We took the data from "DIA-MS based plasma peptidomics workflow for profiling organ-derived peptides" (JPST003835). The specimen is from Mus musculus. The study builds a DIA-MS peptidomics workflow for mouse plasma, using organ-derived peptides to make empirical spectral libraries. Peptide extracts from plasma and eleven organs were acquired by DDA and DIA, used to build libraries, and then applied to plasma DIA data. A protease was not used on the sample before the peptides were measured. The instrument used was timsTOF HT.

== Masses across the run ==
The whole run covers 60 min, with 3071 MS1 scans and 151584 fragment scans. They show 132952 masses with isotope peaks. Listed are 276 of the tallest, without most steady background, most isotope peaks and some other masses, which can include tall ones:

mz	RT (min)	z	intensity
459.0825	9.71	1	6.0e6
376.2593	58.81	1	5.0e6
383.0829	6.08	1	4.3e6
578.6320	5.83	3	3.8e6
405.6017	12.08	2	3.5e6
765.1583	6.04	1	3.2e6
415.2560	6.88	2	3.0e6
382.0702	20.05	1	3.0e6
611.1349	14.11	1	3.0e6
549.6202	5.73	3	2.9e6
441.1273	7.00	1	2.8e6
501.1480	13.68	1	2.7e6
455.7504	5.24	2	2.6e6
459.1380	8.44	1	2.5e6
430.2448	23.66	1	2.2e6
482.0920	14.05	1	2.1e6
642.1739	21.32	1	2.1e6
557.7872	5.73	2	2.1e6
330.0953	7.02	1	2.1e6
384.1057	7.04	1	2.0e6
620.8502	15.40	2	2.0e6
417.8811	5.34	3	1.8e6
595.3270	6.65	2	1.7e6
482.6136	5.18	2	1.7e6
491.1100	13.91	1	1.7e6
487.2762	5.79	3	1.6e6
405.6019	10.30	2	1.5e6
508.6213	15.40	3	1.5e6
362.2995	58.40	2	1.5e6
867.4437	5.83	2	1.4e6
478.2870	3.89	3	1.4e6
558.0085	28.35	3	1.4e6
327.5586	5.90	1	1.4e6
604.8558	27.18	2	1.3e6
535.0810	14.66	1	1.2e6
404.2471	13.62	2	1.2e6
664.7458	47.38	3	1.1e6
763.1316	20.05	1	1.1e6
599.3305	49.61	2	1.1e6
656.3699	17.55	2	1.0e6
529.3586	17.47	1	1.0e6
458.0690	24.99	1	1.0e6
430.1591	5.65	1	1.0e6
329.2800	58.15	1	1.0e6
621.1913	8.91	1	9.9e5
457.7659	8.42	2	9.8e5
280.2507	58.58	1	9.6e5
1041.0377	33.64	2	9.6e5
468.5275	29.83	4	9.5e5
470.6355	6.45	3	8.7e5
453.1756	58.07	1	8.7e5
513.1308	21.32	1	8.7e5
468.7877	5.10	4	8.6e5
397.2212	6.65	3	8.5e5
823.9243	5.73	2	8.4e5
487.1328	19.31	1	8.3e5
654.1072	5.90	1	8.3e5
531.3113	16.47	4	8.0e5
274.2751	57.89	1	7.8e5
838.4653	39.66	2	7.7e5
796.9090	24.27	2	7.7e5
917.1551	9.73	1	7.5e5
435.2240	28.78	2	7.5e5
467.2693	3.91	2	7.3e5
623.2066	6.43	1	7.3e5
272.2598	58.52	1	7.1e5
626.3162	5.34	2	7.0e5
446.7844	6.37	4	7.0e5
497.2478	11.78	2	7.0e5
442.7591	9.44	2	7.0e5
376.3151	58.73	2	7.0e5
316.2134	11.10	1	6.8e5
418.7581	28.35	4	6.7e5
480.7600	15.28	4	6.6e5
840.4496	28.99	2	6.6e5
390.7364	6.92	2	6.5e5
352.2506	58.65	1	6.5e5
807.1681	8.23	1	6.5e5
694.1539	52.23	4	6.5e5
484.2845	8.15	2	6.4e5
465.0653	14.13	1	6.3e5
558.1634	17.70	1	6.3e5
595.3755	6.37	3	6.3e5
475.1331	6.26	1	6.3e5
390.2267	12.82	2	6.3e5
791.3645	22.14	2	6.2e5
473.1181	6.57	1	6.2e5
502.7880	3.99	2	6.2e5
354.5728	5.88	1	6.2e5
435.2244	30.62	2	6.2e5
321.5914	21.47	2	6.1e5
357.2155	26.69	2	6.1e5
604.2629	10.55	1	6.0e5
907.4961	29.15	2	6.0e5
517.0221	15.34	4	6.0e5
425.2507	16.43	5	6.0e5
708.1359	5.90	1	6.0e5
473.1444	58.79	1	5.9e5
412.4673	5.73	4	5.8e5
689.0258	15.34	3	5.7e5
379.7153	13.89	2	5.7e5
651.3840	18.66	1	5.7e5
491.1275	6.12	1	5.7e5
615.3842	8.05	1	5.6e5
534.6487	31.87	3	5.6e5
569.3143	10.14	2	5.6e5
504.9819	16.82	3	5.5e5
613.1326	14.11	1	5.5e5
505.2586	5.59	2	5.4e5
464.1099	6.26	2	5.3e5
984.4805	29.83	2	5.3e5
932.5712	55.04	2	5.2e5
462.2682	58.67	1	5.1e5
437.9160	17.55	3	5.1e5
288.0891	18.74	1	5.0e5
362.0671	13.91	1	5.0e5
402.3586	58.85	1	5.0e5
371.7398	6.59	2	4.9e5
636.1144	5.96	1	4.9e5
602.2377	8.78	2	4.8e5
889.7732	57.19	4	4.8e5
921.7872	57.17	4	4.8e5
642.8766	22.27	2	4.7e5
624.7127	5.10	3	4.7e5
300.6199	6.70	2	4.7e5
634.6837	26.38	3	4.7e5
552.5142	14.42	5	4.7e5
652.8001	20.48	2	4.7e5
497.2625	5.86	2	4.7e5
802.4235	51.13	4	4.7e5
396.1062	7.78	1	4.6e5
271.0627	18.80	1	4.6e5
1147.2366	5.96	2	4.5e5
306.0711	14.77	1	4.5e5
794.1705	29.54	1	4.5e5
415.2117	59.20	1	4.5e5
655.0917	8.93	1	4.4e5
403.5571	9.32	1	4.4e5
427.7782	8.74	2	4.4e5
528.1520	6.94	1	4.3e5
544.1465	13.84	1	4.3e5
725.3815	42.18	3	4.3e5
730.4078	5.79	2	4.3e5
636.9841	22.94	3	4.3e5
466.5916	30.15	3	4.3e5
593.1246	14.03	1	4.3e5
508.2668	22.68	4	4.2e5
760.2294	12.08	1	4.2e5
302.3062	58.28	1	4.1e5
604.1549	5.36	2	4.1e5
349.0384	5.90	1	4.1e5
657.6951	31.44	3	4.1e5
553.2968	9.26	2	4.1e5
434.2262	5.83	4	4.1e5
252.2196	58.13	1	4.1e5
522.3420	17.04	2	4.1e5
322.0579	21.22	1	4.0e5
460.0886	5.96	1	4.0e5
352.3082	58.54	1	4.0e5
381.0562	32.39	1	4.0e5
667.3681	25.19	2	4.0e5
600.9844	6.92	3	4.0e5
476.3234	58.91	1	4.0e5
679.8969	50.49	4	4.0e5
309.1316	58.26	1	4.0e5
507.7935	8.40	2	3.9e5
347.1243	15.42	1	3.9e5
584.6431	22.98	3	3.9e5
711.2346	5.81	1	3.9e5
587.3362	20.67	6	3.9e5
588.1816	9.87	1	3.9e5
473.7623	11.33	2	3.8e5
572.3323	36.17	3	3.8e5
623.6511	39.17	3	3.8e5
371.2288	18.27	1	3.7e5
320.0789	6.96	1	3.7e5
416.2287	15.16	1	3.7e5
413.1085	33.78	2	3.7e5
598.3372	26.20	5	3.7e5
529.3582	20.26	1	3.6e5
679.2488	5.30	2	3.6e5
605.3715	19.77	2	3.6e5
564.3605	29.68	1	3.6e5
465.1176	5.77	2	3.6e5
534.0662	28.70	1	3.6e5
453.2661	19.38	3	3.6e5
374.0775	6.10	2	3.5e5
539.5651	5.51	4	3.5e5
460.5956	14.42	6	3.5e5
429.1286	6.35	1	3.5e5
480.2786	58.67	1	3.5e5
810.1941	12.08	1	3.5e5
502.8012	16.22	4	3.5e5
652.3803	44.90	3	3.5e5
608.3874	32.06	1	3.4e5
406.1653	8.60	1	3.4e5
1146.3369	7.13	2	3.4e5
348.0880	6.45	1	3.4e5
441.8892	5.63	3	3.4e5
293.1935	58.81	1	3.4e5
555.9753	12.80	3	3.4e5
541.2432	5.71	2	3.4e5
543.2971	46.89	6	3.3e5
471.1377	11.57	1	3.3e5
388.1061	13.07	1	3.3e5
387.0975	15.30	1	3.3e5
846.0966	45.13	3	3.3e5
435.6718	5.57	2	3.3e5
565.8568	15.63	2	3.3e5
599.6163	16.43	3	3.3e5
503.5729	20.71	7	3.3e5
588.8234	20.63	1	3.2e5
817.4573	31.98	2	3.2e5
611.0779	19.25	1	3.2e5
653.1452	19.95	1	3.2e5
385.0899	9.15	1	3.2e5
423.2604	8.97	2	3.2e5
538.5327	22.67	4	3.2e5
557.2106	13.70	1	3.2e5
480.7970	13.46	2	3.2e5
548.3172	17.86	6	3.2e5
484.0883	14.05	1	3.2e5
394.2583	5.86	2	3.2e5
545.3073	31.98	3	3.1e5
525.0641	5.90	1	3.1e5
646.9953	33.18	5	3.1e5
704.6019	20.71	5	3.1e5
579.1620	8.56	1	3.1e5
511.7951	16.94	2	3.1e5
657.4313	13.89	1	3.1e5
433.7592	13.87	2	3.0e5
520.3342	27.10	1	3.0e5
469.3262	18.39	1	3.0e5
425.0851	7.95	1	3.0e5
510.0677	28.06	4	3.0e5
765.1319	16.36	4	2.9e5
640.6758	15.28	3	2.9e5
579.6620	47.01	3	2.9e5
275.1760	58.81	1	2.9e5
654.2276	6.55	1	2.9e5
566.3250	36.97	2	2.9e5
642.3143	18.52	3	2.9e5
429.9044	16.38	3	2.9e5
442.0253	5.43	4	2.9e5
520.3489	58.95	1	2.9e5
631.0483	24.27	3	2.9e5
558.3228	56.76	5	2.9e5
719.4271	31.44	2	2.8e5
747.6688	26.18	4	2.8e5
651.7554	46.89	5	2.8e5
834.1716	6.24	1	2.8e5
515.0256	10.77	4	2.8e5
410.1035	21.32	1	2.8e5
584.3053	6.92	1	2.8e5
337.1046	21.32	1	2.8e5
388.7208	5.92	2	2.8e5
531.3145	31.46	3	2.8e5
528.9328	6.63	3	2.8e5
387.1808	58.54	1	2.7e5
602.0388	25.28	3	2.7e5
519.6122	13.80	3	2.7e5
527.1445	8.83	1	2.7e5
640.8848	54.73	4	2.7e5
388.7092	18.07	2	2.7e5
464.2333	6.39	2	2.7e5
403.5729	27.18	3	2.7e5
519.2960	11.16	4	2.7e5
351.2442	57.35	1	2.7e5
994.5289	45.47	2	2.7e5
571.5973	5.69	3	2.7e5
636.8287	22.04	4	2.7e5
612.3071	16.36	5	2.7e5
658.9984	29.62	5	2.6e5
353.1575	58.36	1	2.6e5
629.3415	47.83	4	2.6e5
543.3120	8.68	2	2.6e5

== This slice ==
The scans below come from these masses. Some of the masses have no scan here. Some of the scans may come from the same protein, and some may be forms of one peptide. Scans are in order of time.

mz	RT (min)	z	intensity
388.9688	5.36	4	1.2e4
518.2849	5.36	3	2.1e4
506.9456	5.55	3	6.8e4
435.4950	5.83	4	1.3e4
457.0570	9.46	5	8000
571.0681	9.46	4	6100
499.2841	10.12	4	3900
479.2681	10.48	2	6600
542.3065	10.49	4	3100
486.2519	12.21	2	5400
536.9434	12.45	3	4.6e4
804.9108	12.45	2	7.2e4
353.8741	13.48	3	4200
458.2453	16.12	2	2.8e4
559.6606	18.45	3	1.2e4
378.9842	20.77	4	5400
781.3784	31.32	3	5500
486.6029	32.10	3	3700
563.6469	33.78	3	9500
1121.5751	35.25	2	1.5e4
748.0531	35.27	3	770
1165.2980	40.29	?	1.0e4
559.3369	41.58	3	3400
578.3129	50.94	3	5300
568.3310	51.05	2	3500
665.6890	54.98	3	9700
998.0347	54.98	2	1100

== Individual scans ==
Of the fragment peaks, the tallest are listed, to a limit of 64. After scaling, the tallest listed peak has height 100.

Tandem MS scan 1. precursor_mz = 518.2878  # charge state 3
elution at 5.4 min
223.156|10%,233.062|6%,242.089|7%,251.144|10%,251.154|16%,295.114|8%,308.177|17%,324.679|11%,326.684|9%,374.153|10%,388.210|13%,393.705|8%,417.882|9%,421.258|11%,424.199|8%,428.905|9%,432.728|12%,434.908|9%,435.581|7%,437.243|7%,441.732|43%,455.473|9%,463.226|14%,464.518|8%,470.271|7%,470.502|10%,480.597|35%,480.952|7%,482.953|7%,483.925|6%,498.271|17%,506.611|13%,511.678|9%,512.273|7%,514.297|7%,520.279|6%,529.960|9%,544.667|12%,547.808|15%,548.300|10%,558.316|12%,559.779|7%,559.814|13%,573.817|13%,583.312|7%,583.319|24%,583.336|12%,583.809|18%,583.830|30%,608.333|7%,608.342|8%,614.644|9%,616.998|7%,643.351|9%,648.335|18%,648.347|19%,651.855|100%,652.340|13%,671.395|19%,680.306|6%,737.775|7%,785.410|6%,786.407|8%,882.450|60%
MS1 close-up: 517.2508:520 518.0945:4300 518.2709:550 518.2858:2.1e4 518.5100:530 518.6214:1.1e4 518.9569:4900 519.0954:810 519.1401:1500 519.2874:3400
What each peak is: 463.226 [y5]; 648.347 [y7]; 324.679 [y7(2+)]; 785.410 [y8]; 882.450 [y9]; 441.732 [y9(2+)]; 498.271 [y10(2+)]; 547.808 [y11(2+)]; 583.319 [y12(2+)]; 651.855 [y13(2+)]; 434.908 [y13(3+)]; 251.154 [b2]; 388.210 [b3]; 558.316 [b5]; 671.395 [b6]; 432.728 [y9-H2O(2+)]; 643.351 [y13-NH3(2+)]; 223.156 [a2]; 512.273 [p-H2O(3+)]; 421.258 [internal HAVI]
Plausible peptides:
1. LHHAVIPHGKGGRSS (confident, 99%)
Source protein: NADH dehydrogenase [ubiquinone] 1 alpha subcomplex subunit 9, mitochondrial (Ndufa9, Q9DC69)

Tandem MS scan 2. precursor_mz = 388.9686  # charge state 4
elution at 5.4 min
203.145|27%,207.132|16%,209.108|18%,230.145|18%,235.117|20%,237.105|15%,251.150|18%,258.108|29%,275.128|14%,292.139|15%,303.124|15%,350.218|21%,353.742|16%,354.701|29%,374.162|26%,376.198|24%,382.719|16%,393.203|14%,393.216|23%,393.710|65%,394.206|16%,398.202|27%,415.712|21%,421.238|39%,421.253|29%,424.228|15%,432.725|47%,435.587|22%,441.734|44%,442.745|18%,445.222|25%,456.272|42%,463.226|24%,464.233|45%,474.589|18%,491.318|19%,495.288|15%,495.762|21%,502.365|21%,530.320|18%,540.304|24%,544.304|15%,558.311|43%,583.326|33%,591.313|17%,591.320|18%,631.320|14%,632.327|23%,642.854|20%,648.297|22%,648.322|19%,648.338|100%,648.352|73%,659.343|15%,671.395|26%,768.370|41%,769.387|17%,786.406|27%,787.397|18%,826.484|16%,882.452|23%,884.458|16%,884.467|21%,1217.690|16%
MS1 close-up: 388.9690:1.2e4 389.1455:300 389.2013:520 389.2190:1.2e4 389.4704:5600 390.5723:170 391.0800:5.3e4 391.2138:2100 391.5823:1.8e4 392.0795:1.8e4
The same neutral mass as scan 1, in a different charge state and at about the same time. Shared peaks include that scan's b2, b5, b6, y5, y7, y9, y9(2+) and y12(2+).
What each peak is: 463.226 [y5]; 591.320 [y6]; 648.338 [y7]; 393.203 [y8(2+)]; 882.452 [y9]; 441.734 [y9(2+)]; 583.326 [y12(2+)]; 251.150 [b2]; 558.311 [b5]; 671.395 [b6]; 445.222 [y5-H2O]; 631.320 [y7-NH3]; 768.370 [y8-NH3]; 432.725 [y9-H2O(2+)]; 642.854 [y13-H2O(2+)]; 540.304 [b5-H2O]; 530.320 [a5]; 292.139 [internal PHG]; 421.253 [internal HAVI]
Plausible peptides:
1. LHHAVIPHGKGGRSS (confident, 99%)
Source protein: NADH dehydrogenase [ubiquinone] 1 alpha subcomplex subunit 9, mitochondrial (Ndufa9, Q9DC69)

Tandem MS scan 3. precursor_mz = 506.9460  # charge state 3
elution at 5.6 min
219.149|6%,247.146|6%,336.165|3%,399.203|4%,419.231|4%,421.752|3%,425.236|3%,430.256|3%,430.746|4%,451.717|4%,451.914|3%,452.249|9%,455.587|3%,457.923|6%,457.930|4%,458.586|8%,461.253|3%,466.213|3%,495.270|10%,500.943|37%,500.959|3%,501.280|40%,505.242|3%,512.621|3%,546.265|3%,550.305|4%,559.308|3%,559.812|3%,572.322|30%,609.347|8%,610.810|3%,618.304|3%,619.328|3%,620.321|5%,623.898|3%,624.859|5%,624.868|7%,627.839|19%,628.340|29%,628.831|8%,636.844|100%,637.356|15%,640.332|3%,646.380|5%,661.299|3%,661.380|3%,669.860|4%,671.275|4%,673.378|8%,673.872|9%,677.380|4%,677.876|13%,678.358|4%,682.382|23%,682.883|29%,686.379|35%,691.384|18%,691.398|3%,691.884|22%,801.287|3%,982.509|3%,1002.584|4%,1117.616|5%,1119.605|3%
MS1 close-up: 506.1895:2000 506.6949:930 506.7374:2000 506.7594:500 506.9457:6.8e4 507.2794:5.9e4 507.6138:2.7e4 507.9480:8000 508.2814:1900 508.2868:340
What each peak is: 399.203 [y3]; 546.265 [y4]; 572.322 [y9(2+)]; 636.844 [y10(2+)]; 686.379 [y11(2+)]; 457.923 [y11(3+)]; 247.146 [b2]; 430.256 [b7(2+)]; 624.868 [b10(2+)]; 682.382 [b11(2+)]; 627.839 [y10-H2O(2+)]; 628.340 [y10-NH3(2+)]; 677.380 [y11-H2O(2+)]; 677.876 [y11-NH3(2+)]; 421.752 [b7-NH3(2+)]; 673.378 [b11-H2O(2+)]; 673.872 [b11-NH3(2+)]; 219.149 [a2]; 500.943 [p-H2O(3+)]; 461.253 [internal KANF]; 505.242 [internal NFKD]; 501.280 [p-H2O(3+)+i]; 682.883 [b11(2+)+i]
Plausible peptides:
1. FVEKRKANFKDH (confident, 99%)
Source protein: Enoyl-CoA hydratase, mitochondrial (Echs1, Q8BH95)

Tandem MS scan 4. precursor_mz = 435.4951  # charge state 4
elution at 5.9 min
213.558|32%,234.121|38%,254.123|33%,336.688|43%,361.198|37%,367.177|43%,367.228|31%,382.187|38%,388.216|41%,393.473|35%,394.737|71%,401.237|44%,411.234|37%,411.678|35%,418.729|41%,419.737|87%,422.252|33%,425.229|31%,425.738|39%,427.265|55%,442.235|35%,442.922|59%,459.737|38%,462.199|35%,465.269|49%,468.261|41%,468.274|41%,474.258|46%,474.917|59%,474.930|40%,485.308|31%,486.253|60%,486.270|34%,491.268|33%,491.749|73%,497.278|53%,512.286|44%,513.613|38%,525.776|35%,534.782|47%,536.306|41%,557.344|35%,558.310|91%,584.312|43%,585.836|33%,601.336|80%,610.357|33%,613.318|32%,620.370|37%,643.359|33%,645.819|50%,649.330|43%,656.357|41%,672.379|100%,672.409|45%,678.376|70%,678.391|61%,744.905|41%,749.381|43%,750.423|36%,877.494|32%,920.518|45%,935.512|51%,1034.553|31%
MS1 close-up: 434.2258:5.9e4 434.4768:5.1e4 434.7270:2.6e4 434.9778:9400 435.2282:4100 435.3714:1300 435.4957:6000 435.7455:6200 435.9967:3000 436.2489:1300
Against scan 2, the neutral mass is about 186.11 Da heavier. Shared peaks include that scan's b5. Shifted by that mass, divided by the ion's charge: scan 2's y5 to 649.330 (y7 here), y8(2+) to 486.253 (y10(2+) here), y9(2+) to 534.782 (y11(2+) here).
What each peak is: 649.330 [y7]; 486.253 [y10(2+)]; 534.782 [y11(2+)]; 744.905 [y15(2+)]; 388.216 [b3]; 558.310 [b5]; 512.286 [b15(3+)]; 525.776 [y11-H2O(2+)]; 672.379 [b13-NH3(2+)]
Plausible peptides:
1. LHHAVIPHGKGGRSSVS (probable, 90%)
Source protein: NADH dehydrogenase [ubiquinone] 1 alpha subcomplex subunit 9, mitochondrial (Ndufa9, Q9DC69)

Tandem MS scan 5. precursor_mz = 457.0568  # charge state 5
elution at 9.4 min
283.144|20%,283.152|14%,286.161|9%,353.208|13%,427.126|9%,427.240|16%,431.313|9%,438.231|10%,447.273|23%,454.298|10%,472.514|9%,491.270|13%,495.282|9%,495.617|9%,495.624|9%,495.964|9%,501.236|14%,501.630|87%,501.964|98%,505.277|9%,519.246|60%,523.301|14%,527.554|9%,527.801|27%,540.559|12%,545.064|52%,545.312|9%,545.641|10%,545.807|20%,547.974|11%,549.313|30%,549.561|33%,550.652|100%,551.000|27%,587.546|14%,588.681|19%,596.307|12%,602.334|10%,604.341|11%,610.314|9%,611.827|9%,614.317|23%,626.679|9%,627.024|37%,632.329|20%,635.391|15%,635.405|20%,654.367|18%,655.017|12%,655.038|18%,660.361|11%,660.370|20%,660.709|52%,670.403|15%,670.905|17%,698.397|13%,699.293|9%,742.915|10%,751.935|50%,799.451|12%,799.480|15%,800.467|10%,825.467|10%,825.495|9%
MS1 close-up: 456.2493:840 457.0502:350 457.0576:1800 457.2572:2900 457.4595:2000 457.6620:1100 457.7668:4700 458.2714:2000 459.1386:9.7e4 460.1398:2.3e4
What each peak is: 431.313 [y3]; 635.405 [y5]; 670.403 [y10(2+)]; 447.273 [y10(3+)]; 751.935 [y11(2+)]; 501.630 [y11(3+)]; 825.467 [y12(2+)]; 550.652 [y12(3+)]; 626.679 [y14(3+)]; 660.370 [y15(3+)]; 519.246 [b5]; 632.329 [b6]; 660.361 [b16(3+)]; 742.915 [y11-H2O(2+)]; 501.236 [b5-H2O]; 614.317 [b6-H2O]; 501.964 [y11(3+)+i]; 670.905 [y10(2+)+i]
Plausible peptides:
1. SSKTDLFYERKKYGFKKR (confident, 99%)
Source protein: PHD finger-like domain-containing protein 5A (Phf5a, P83870)

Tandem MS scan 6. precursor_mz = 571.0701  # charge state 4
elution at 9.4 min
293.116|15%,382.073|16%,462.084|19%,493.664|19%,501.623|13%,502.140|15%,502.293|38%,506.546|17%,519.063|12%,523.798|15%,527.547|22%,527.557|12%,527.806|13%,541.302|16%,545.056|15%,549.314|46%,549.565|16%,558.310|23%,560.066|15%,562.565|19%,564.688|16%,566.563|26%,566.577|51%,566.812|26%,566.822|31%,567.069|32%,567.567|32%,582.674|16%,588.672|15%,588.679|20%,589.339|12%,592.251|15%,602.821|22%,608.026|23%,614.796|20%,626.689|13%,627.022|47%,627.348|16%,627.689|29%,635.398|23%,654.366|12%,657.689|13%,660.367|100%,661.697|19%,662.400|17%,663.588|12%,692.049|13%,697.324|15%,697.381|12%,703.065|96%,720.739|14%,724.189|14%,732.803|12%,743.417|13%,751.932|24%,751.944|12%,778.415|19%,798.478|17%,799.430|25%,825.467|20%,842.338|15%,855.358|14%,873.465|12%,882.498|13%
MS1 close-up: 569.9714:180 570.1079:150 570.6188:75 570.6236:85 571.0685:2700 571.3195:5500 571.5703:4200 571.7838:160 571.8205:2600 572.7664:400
Same neutral mass as scan 5, at another charge and at about the same time. The peaks in common include that scan's y5, y11(2+), y11(3+), y12(2+), y14(3+) and y15(3+).
What each peak is: 635.398 [y5]; 751.932 [y11(2+)]; 501.623 [y11(3+)]; 825.467 [y12(2+)]; 626.689 [y14(3+)]; 660.367 [y15(3+)]; 703.065 [y16(3+)]; 527.547 [y16(4+)]; 743.417 [y11-NH3(2+)]; 566.563 [p-H2O(4+)]; 566.812 [p-NH3(4+)]
Plausible peptides:
1. SSKTDLFYERKKYGFKKR (probable, 90%)
Source protein: PHD finger-like domain-containing protein 5A (Phf5a, P83870)

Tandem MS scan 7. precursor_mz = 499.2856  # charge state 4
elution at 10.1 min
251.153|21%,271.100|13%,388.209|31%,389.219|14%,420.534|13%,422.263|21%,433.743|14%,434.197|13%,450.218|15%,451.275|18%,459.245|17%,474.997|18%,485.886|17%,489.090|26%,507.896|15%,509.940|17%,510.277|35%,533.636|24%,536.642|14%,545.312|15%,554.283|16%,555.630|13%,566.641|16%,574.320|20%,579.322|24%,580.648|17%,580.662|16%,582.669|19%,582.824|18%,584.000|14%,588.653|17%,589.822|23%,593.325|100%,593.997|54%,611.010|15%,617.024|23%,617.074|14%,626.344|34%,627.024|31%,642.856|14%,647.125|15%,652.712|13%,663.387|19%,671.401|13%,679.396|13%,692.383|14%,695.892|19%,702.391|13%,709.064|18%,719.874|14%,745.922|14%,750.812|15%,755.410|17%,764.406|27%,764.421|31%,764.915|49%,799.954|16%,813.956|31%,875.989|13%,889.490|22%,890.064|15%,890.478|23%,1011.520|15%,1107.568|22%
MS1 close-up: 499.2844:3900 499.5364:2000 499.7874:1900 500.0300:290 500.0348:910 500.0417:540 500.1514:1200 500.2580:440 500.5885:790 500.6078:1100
Against scan 1, this peptide measures about 441.27 Da heavier. The peaks in common include scan 1's b2, b3 and b6. Shifted by that mass, divided by the ion's charge: that scan's y7(2+) to 545.312 (y12(2+) here).
What each peak is: 545.312 [y12(2+)]; 251.153 [b2]; 388.209 [b3]; 459.245 [b4]; 671.401 [b6]; 574.320 [b11(2+)]; 889.490 [b18(2+)]; 593.325 [b18(3+)]; 626.344 [b19(3+)]
Plausible peptides:
1. LHHAVIPHGKGGRSSVSGVV (probable, 90%)
Source protein: NADH dehydrogenase [ubiquinone] 1 alpha subcomplex subunit 9, mitochondrial (Ndufa9, Q9DC69)

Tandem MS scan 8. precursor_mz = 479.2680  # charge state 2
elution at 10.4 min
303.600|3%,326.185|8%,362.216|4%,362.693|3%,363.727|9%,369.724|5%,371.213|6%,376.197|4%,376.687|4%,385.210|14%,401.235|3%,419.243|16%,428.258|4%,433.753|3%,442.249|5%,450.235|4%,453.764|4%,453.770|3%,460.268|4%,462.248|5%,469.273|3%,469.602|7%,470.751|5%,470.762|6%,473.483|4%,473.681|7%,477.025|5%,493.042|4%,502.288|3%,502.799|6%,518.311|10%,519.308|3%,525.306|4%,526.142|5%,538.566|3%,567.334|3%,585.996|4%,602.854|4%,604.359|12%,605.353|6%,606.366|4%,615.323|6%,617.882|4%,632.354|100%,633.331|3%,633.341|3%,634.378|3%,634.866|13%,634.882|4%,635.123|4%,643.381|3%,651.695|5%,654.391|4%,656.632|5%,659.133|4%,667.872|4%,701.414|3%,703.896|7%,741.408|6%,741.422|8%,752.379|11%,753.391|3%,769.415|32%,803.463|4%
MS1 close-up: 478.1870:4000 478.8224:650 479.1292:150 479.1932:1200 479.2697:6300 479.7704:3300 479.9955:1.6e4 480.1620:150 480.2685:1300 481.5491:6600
What each peak is: 326.185 [y3]; 419.243 [b3]; 518.311 [b4]; 632.354 [b5]; 769.415 [b6]; 385.210 [b6(2+)]; 401.235 [b3-H2O]; 615.323 [b5-NH3]; 604.359 [a5]; 741.422 [a6]; 470.751 [p-NH3(2+)]
Plausible peptides:
1. RYVVNHLG (probable, 95%)
Source protein: NADH dehydrogenase [ubiquinone] 1 alpha subcomplex subunit 9, mitochondrial (Ndufa9, Q9DC69)

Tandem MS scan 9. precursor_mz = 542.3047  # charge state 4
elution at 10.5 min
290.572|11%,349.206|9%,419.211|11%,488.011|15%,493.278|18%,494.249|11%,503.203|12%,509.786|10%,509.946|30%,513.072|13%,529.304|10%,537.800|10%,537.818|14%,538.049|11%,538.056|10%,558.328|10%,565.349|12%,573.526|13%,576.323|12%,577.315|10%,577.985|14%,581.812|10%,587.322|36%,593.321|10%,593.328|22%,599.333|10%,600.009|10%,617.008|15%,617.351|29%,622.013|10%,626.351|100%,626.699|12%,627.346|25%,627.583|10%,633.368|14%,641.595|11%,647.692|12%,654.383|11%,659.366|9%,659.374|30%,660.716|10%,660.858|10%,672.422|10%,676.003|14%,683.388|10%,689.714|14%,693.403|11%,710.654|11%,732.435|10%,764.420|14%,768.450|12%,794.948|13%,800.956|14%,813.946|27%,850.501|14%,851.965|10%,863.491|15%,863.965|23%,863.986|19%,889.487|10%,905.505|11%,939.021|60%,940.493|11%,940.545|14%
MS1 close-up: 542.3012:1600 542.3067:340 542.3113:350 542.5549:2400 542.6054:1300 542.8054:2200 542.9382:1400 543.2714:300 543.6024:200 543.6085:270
Against scan 7, this peptide measures about 172.08 Da heavier. Recurring here: scan 7's b18(2+), b18(3+) and b19(3+).
What each peak is: 768.450 [b7]; 905.505 [b8]; 889.487 [b18(2+)]; 593.321 [b18(3+)]; 939.021 [b19(2+)]; 626.351 [b19(3+)]; 659.366 [b20(3+)]; 851.965 [b17-H2O(2+)]; 537.800 [p-H2O(4+)]; 538.049 [p-NH3(4+)]; 538.056 [p-H2O(4+)+i]
Plausible peptides:
1. LHHAVIPHGKGGRSSVSGVVAT (possible, 60%)
Source protein: NADH dehydrogenase [ubiquinone] 1 alpha subcomplex subunit 9, mitochondrial (Ndufa9, Q9DC69), if the peptide is right

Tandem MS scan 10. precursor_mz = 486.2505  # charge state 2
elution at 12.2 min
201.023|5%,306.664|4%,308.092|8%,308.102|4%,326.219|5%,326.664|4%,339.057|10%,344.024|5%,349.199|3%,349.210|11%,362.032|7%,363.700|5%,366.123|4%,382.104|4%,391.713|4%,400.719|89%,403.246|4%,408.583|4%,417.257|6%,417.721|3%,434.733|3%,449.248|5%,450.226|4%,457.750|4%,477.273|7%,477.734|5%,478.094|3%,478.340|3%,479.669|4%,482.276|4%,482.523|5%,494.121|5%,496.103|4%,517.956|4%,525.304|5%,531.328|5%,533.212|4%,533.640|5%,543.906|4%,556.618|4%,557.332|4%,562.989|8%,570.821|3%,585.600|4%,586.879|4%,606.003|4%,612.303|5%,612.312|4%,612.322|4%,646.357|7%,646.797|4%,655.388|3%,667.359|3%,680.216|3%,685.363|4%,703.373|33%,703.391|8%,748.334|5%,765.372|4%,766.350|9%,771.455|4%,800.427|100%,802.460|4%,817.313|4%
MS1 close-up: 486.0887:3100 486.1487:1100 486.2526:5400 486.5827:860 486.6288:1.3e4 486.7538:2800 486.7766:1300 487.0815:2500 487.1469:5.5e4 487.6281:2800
What each peak is: 531.328 [y5]; 646.357 [y6]; 703.373 [y7]; 800.427 [y8]; 400.719 [y8(2+)]; 685.363 [y7-H2O]; 391.713 [y8-H2O(2+)]; 765.372 [b8-H2O]; 766.350 [b8-NH3]; 477.734 [p-NH3(2+)]; 612.312 [internal PGDRVS]
Plausible peptides:
1. GNPGDRVSLG (probable, 90%)
Source protein: Peroxisomal acyl-coenzyme A oxidase 2 (Acox2, Q9QXD1)

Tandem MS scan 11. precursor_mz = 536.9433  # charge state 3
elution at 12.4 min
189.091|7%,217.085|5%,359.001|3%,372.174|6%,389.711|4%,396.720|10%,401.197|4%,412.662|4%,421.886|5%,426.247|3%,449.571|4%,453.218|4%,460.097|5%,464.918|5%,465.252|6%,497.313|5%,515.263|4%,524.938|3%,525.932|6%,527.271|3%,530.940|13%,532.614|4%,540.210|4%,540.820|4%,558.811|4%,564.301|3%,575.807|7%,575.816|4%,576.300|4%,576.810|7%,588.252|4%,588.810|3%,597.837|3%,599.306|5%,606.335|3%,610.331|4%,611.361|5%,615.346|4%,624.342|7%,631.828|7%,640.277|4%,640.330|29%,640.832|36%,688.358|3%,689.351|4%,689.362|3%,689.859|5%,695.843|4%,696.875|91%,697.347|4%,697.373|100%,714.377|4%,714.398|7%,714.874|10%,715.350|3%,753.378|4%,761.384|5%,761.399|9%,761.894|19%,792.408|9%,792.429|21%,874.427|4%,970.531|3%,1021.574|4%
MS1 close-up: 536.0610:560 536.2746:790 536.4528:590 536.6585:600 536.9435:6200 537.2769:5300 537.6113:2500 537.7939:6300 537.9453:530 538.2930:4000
What each peak is: 624.342 [y5]; 792.429 [y7]; 396.720 [y7(2+)]; 1021.574 [y9]; 575.807 [y10(2+)]; 640.330 [y11(2+)]; 696.875 [y12(2+)]; 464.918 [y12(3+)]; 761.399 [y13(2+)]; 217.085 [b2]; 588.252 [b5]; 714.377 [b13(2+)]; 606.335 [y5-H2O]; 631.828 [y11-NH3(2+)]; 688.358 [y12-NH3(2+)]; 599.306 [b11-NH3(2+)]; 189.091 [a2]; 530.940 [p-H2O(3+)]; 497.313 [internal PAKTV]; 465.252 [y12(3+)+i]; 640.832 [y11(2+)+i]; 697.373 [y12(2+)+i]
Plausible peptides:
1. SEIEETKPAKTVNY (confident, 99%)
Source protein: NADH dehydrogenase [ubiquinone] 1 alpha subcomplex subunit 9, mitochondrial (Ndufa9, Q9DC69)

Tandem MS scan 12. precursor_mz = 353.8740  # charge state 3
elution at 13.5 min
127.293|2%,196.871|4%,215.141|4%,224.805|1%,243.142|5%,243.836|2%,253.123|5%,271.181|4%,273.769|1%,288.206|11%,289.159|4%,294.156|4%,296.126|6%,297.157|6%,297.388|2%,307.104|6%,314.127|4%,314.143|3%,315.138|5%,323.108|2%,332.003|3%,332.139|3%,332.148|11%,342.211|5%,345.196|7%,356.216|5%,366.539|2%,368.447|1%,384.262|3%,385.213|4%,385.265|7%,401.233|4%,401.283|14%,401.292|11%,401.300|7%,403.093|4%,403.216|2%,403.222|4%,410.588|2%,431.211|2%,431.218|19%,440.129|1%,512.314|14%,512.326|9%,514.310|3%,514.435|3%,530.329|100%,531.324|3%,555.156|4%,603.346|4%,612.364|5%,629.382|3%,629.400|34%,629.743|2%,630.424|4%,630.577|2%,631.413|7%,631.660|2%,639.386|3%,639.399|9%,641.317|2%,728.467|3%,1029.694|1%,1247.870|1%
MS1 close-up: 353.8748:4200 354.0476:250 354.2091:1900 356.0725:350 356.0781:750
What each peak is: 288.206 [y2]; 401.283 [y3]; 530.329 [y4]; 629.400 [y5]; 728.467 [y6]; 332.148 [b3]; 431.218 [b4]; 271.181 [y2-NH3]; 384.262 [y3-NH3]; 512.314 [y4-H2O]; 612.364 [y5-NH3]; 641.317 [b6-H2O]; 403.222 [a4]; 294.156 [internal GHV]; 356.216 [internal ELL]
Plausible peptides:
1. HGHVVELLR (confident, 99%)
Source protein: Glycerol-3-phosphate acyltransferase 1, mitochondrial (Gpam, Q61586)

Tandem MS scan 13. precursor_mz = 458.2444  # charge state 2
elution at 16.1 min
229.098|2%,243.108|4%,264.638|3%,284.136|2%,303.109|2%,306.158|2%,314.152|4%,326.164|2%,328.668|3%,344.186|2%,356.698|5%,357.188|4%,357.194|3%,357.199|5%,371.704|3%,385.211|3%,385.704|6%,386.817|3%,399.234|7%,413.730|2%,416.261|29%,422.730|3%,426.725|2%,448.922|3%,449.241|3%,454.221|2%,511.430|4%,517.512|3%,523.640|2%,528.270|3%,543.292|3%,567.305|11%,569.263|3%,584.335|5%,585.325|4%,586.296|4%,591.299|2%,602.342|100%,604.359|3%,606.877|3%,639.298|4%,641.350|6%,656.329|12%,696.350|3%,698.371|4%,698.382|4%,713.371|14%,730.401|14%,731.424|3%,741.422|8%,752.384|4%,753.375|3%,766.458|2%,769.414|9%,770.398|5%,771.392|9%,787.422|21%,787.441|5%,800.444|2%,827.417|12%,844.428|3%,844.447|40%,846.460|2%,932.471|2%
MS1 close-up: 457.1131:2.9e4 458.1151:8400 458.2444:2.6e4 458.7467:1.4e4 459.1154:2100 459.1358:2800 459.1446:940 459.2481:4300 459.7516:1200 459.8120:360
What each peak is: 416.261 [y3]; 602.342 [y4]; 730.401 [y5]; 787.422 [y6]; 844.447 [y7]; 422.730 [y7(2+)]; 314.152 [b4]; 656.329 [b6]; 328.668 [b6(2+)]; 769.414 [b7]; 385.211 [b7(2+)]; 399.234 [y3-NH3]; 584.335 [y4-H2O]; 713.371 [y5-NH3]; 357.188 [y5-NH3(2+)]; 770.398 [y6-NH3]; 385.704 [y6-NH3(2+)]; 827.417 [y7-NH3]; 639.298 [b6-NH3]; 752.384 [b7-NH3]; 741.422 [a7]; 449.241 [p-H2O(2+)]; 243.108 [internal GGQ]; 528.270 [internal GQWR]
Plausible peptides:
1. AGGQWRLQ (confident, 99%)
Source protein: Large ribosomal subunit protein mL52 (Mrpl52, Q9D0Y8)

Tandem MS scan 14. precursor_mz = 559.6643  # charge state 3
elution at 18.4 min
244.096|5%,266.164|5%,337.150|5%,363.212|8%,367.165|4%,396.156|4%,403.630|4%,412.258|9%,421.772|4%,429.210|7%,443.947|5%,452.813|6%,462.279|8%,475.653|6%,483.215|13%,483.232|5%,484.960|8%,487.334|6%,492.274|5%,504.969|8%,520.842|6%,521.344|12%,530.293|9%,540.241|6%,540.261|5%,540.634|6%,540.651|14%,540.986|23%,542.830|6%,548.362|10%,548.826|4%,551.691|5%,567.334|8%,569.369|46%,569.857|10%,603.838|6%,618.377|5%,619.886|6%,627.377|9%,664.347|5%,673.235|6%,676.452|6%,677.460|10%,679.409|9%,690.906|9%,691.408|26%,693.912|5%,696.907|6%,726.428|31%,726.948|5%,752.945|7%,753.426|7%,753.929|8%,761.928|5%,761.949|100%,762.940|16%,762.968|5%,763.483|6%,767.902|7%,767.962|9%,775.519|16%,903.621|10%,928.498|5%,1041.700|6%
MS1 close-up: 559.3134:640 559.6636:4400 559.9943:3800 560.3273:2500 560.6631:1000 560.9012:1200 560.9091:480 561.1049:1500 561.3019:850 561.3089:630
What each peak is: 548.362 [y4]; 676.452 [y5]; 775.519 [y6]; 903.621 [y7]; 520.842 [y8(2+)]; 569.369 [y9(2+)]; 690.906 [y11(2+)]; 726.428 [y12(2+)]; 761.949 [y13(2+)]; 540.651 [y14(3+)]; 540.241 [b6]; 266.164 [y4-NH3(2+)]; 618.377 [y10-NH3(2+)]; 752.945 [y13-H2O(2+)]; 753.426 [y13-NH3(2+)]; 540.986 [y14(3+)+i]; 753.929 [y13-NH3(2+)+i]
Plausible peptides:
1. GPAAQDPHKVKRLLF (probable, 90%)
Source protein: 2-oxoglutarate dehydrogenase complex component E1 (Ogdh, Q60597)

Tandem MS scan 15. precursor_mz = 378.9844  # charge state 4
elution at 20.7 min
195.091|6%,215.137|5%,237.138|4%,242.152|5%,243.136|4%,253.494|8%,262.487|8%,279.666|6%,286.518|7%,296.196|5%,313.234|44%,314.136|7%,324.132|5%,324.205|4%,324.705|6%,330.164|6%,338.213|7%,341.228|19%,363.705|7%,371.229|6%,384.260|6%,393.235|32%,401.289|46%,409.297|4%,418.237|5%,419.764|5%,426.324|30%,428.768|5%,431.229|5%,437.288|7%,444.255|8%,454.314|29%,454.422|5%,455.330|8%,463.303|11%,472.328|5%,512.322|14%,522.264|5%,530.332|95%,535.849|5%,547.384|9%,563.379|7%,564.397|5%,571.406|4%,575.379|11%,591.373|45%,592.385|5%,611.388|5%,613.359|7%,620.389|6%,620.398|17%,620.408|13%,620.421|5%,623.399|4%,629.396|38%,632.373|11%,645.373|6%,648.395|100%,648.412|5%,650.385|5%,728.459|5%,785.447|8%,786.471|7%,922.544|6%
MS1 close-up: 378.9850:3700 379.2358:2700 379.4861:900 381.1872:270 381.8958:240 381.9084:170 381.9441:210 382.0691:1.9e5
Compared with scan 12, the neutral mass is about 453.31 Da heavier. Recurring here: scan 12's y3, y4, y5 and y6. Moved by the same mass: scan 12's b3 to 785.447 (b7 here).
What each peak is: 401.289 [y3]; 530.332 [y4]; 629.396 [y5]; 728.459 [y6]; 922.544 [y8]; 341.228 [b3]; 454.314 [b4]; 591.373 [b5]; 296.196 [b5(2+)]; 648.395 [b6]; 324.705 [b6(2+)]; 785.447 [b7]; 393.235 [b7(2+)]; 262.487 [b7(3+)]; 613.359 [b11(2+)]; 384.260 [y3-NH3]; 512.322 [y4-H2O]; 611.388 [y5-H2O]; 324.205 [b3-NH3]; 437.288 [b4-NH3]; 313.234 [a3]; 563.379 [a5]; 620.398 [a6]; 243.136 [internal EL]
Plausible peptides:
1. RALLHGHVVELLR (confident, 99%)
Source protein: Glycerol-3-phosphate acyltransferase 1, mitochondrial (Gpam, Q61586)

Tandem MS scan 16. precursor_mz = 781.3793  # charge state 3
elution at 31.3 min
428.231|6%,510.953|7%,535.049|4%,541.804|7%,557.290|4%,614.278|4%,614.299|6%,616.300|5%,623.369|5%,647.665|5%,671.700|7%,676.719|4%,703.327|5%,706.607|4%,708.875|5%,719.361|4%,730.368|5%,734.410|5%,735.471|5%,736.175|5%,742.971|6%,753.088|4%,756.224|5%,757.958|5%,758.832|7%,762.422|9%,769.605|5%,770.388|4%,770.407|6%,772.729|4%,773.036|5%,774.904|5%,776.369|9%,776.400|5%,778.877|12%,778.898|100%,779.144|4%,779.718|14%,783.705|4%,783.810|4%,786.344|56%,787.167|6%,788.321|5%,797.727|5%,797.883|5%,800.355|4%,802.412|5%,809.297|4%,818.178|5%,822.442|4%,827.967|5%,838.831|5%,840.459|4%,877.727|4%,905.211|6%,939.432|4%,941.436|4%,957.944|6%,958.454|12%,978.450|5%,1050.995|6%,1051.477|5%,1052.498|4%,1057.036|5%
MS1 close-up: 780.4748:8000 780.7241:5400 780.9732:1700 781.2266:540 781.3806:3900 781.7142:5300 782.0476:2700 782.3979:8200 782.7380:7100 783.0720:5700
What each peak is: 730.368 [y12(2+)]; 778.898 [y13(2+)]; 957.944 [y17(2+)]; 1050.995 [y18(2+)]; 428.231 [b3]; 614.299 [b5]; 786.344 [b7]; 719.361 [b12(2+)]; 770.388 [y13-NH3(2+)]; 958.454 [y17(2+)+i]
Plausible peptides:
1. [Acetyl]-AKWGEGDPRWIVEERADATN (probable, 90%)
Source protein: Activator of 90 kDa heat shock protein ATPase homolog 1 (Ahsa1, Q8BK64)

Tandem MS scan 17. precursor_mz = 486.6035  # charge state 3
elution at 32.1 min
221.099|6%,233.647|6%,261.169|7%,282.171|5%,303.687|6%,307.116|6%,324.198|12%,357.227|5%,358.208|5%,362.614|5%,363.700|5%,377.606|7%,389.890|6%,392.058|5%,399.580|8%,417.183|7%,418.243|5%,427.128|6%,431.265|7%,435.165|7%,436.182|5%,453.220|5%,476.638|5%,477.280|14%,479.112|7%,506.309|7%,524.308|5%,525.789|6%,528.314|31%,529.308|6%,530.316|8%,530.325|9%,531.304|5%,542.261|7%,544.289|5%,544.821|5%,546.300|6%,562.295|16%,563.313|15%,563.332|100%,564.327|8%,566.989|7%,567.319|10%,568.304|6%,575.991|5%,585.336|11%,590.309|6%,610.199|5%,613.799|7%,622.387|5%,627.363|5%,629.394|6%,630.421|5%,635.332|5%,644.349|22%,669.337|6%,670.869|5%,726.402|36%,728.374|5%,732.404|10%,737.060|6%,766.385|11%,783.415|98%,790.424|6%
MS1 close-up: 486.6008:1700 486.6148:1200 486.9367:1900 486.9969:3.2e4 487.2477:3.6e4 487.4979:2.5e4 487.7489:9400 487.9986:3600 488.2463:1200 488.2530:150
What each peak is: 506.309 [y4]; 563.332 [y5]; 282.171 [y5(2+)]; 726.402 [y6]; 363.700 [y6(2+)]; 783.415 [y7]; 644.349 [y11(2+)]; 528.314 [b5]; 732.404 [b7]; 590.309 [b11(2+)]; 418.243 [y3-NH3]; 546.300 [y5-NH3]; 766.385 [y7-NH3]; 635.332 [y11-H2O(2+)]; 358.208 [internal KQT]
Plausible peptides:
1. GIKQTFGYGARLF (confident, 99%)
Source protein: Activator of 90 kDa heat shock protein ATPase homolog 1 (Ahsa1, Q8BK64)

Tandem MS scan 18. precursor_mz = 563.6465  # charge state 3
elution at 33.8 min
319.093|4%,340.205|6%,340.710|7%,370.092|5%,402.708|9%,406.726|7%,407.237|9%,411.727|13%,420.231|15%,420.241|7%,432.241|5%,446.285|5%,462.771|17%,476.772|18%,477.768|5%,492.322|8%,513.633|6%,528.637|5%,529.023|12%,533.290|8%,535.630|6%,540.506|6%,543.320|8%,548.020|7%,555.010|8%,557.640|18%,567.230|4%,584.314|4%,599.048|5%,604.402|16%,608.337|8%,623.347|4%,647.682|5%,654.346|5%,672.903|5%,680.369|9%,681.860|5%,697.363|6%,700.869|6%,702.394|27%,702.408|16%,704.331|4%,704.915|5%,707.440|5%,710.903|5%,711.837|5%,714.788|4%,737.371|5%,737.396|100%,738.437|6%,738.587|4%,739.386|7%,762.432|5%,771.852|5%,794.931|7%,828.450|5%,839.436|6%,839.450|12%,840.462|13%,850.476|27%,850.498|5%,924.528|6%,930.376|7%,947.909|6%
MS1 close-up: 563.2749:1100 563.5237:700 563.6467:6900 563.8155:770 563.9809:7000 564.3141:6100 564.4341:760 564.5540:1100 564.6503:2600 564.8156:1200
What each peak is: 623.347 [y5]; 680.369 [y6]; 737.396 [y7]; 850.476 [y8]; 608.337 [y11(2+)]; 681.860 [y12(2+)]; 702.394 [b6]; 839.450 [b7]; 420.231 [b7(2+)]; 476.772 [b8(2+)]; 584.314 [b11(2+)]; 557.640 [p-H2O(3+)]
Plausible peptides:
1. GRIFLDHIGGTRLFS (confident, 99%)
Source protein: Protein yippee-like 5 (Ypel5, P62700)

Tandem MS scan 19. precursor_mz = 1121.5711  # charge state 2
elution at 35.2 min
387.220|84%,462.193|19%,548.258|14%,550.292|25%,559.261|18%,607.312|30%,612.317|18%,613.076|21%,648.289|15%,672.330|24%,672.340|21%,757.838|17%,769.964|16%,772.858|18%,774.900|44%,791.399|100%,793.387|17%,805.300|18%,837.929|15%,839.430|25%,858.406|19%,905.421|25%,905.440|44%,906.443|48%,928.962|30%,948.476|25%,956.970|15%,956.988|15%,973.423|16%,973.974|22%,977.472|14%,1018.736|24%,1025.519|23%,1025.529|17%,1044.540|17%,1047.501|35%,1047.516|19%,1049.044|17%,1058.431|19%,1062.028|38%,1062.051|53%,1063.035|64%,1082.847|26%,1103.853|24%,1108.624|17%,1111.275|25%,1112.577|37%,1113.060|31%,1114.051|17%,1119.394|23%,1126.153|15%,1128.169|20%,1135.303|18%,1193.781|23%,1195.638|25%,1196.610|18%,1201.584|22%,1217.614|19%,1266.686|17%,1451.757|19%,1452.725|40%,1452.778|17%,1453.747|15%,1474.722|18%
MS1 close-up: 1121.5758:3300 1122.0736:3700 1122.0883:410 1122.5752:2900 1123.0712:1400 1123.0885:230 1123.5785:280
What each peak is: 387.220 [y4]; 550.292 [y5]; 607.312 [y6]; 791.399 [y8]; 905.440 [y9]; 1047.516 [y11]; 1217.614 [y13]; 1025.529 [b9]; 1195.638 [b11]; 1266.686 [b12]; 1451.757 [b14]; 774.900 [b15(2+)]; 956.970 [b19(2+)]; 1062.051 [b21(2+)]; 1049.044 [y20-NH3(2+)]; 837.929 [b17-H2O(2+)]; 948.476 [b19-NH3(2+)]; 1112.577 [p-H2O(2+)]; 1113.060 [p-NH3(2+)]; 906.443 [y9+i]
Plausible peptides:
1. AGGQWRLQQGLAANPSGYGPLT (confident, 99%)
Source protein: Large ribosomal subunit protein mL52 (Mrpl52, Q9D0Y8)

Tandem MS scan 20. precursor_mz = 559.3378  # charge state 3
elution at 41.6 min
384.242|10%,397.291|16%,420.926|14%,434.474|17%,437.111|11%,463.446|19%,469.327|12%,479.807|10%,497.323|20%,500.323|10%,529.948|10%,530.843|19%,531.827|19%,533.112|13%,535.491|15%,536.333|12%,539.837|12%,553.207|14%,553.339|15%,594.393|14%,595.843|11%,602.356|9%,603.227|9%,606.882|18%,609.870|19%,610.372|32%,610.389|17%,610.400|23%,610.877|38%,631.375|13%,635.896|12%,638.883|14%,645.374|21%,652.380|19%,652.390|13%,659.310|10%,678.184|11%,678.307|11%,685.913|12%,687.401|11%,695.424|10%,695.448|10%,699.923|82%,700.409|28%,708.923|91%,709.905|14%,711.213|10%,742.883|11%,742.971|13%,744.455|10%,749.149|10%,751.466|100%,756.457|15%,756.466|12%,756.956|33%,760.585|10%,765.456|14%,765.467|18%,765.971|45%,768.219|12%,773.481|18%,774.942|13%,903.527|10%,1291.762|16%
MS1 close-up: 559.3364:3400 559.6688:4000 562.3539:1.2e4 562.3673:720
What each peak is: 903.527 [y8]; 384.242 [b3]; 497.323 [b4]; 610.400 [b5]; 773.481 [b6]; 553.339 [b9(2+)]; 609.870 [b10(2+)]; 708.923 [b12(2+)]; 765.467 [b13(2+)]; 700.409 [y6-H2O]; 699.923 [b12-H2O(2+)]; 756.457 [b13-H2O(2+)]; 756.956 [b13-NH3(2+)]; 469.327 [a4]
Plausible peptides:
1. RVQLLYKGFLPTLQ (confident, 99%)
Source protein: Peroxisomal acyl-coenzyme A oxidase 2 (Acox2, Q9QXD1)

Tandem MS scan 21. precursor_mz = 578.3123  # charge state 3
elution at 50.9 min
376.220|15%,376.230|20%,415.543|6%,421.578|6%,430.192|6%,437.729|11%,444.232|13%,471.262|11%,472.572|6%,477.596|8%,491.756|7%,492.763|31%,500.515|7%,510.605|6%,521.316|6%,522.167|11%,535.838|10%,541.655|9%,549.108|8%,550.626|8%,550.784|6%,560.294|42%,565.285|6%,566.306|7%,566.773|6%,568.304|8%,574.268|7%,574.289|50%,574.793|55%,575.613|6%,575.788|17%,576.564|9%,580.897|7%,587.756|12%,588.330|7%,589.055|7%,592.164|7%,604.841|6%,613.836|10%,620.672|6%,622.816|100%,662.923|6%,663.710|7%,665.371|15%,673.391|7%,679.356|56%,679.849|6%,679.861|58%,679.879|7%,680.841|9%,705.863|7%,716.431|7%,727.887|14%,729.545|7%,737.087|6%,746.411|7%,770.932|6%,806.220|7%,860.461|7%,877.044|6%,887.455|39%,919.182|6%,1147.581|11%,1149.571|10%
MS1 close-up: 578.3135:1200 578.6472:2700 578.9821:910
What each peak is: 376.220 [y3]; 887.455 [b7]; 444.232 [b7(2+)]; 492.763 [b8(2+)]; 1147.581 [b9]; 574.289 [b9(2+)]; 622.816 [b10(2+)]; 679.356 [b11(2+)]; 727.887 [b12(2+)]; 673.391 [y11-H2O(2+)]; 565.285 [b9-H2O(2+)]; 471.262 [internal IPYP]; 574.793 [b9(2+)+i]; 679.861 [b11(2+)+i]
Plausible peptides:
1. MTHRTFIPYPLPLF (probable, 90%)
Source protein: NADH dehydrogenase [ubiquinone] 1 alpha subcomplex subunit 9, mitochondrial (Ndufa9, Q9DC69)

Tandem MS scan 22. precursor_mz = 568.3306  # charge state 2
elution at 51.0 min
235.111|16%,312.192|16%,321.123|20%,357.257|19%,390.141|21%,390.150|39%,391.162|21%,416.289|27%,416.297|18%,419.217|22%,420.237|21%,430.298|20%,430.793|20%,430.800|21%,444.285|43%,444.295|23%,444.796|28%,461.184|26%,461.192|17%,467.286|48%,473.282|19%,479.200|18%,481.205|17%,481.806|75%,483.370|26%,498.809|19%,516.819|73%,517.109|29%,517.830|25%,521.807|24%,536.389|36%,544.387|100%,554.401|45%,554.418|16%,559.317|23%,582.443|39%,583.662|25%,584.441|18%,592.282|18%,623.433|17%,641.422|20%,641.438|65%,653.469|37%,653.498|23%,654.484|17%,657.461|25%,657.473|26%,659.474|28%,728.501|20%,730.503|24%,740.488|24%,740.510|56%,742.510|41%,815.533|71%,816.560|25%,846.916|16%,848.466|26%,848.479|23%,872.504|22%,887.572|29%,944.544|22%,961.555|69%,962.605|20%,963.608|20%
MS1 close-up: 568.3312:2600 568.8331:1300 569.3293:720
What each peak is: 416.289 [y4]; 544.387 [y5]; 657.461 [y6]; 728.501 [y7]; 815.533 [y8]; 962.605 [y9]; 481.806 [y9(2+)]; 321.123 [b2]; 479.200 [b4]; 592.282 [b5]; 848.466 [b7]; 961.555 [b8]; 390.150 [b3-H2O]; 461.184 [b4-H2O]; 944.544 [b8-NH3]; 521.807 [b9-H2O(2+)]; 559.317 [p-H2O(2+)]; 963.608 [y9+i]
Plausible peptides:
1. [Acetyl]-MFSALKKLVG (confident, 99%)
Source protein: Rab-like protein 6 (Rabl6, Q5U3K5)

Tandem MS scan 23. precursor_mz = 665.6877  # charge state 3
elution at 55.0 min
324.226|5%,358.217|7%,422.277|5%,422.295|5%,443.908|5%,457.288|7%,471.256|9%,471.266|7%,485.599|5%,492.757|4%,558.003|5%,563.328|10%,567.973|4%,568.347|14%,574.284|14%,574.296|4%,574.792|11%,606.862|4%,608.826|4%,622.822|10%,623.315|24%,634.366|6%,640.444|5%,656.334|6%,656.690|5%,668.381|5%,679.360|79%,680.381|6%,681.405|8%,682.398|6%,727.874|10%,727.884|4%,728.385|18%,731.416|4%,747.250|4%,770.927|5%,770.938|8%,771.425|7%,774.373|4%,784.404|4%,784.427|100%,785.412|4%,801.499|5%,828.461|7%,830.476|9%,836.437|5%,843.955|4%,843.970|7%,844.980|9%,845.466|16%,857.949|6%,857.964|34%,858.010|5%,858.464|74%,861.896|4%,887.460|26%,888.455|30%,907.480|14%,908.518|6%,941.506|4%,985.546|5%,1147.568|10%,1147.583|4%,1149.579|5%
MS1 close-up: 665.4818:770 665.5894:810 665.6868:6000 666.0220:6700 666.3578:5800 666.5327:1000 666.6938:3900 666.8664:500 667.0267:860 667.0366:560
Compared with scan 21, the neutral mass is about 262.13 Da heavier. The peaks in common include that scan's b7, b8(2+), b9, b9(2+), b10(2+), b11(2+) and b12(2+).
What each peak is: 774.373 [b6]; 887.460 [b7]; 492.757 [b8(2+)]; 1147.568 [b9]; 574.284 [b9(2+)]; 622.822 [b10(2+)]; 679.360 [b11(2+)]; 727.884 [b12(2+)]; 784.427 [b13(2+)]; 857.964 [b14(2+)]; 907.480 [b15(2+)]; 324.226 [internal LPL]; 568.347 [internal PLPLF]
Plausible peptides:
1. MTHRTFIPYPLPLFVY (confident, 99%)
Source protein: NADH dehydrogenase [ubiquinone] 1 alpha subcomplex subunit 9, mitochondrial (Ndufa9, Q9DC69)

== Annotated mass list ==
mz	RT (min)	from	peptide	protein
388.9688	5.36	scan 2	LHHAVIPHGKGGRSS	Ndufa9
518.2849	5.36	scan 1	LHHAVIPHGKGGRSS	Ndufa9
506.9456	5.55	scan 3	FVEKRKANFKDH	Echs1
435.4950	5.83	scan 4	LHHAVIPHGKGGRSSVS	Ndufa9
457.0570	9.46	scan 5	SSKTDLFYERKKYGFKKR	Phf5a
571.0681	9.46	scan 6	SSKTDLFYERKKYGFKKR	Phf5a
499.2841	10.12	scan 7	LHHAVIPHGKGGRSSVSGVV	Ndufa9
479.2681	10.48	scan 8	RYVVNHLG	Ndufa9
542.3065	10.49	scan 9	LHHAVIPHGKGGRSSVSGVVAT (uncertain)	Ndufa9, if the peptide is right
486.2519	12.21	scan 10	GNPGDRVSLG	Acox2
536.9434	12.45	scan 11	SEIEETKPAKTVNY	Ndufa9
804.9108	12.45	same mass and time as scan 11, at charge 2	SEIEETKPAKTVNY	Ndufa9
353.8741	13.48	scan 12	HGHVVELLR	Gpam
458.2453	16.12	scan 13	AGGQWRLQ	Mrpl52
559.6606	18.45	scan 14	GPAAQDPHKVKRLLF	Ogdh
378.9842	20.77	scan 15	RALLHGHVVELLR	Gpam
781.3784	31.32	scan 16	[Acetyl]-AKWGEGDPRWIVEERADATN	Ahsa1
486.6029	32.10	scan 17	GIKQTFGYGARLF	Ahsa1
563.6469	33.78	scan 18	GRIFLDHIGGTRLFS	Ypel5
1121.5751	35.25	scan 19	AGGQWRLQQGLAANPSGYGPLT	Mrpl52
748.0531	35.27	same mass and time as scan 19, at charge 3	AGGQWRLQQGLAANPSGYGPLT	Mrpl52
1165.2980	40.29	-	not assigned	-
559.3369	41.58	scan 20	RVQLLYKGFLPTLQ	Acox2
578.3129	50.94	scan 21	MTHRTFIPYPLPLF	Ndufa9
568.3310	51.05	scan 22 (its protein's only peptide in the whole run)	[Acetyl]-MFSALKKLVG	Rabl6 (rests on one peptide)
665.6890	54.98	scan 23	MTHRTFIPYPLPLFVY	Ndufa9
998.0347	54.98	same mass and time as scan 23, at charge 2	MTHRTFIPYPLPLFVY	Ndufa9

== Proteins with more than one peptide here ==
- Scans 1, 2, 4, 7, 8, 11, 21 and 23: 7 peptides of NADH dehydrogenase [ubiquinone] 1 alpha subcomplex subunit 9, mitochondrial (Ndufa9, Q9DC69). These scans cover residues 36-55, 67-74, 283-298 and 364-377 of its 377 residues. Scan 9 may belong here too.
- Scans 10 and 20: 2 peptides of Peroxisomal acyl-coenzyme A oxidase 2 (Acox2, Q9QXD1). These scans cover residues 2-11 and 297-310 of its 681 residues.
- Scans 12 and 15: 2 peptides of Glycerol-3-phosphate acyltransferase 1, mitochondrial (Gpam, Q61586). These scans cover residues 293-305 of its 827 residues.
- Scans 13 and 19: 2 peptides of Large ribosomal subunit protein mL52 (Mrpl52, Q9D0Y8). These scans cover residues 22-43 of its 121 residues.
- Scans 16 and 17: 2 peptides of Activator of 90 kDa heat shock protein ATPase homolog 1 (Ahsa1, Q8BK64). These scans cover residues 2-21 and 326-338 of its 338 residues.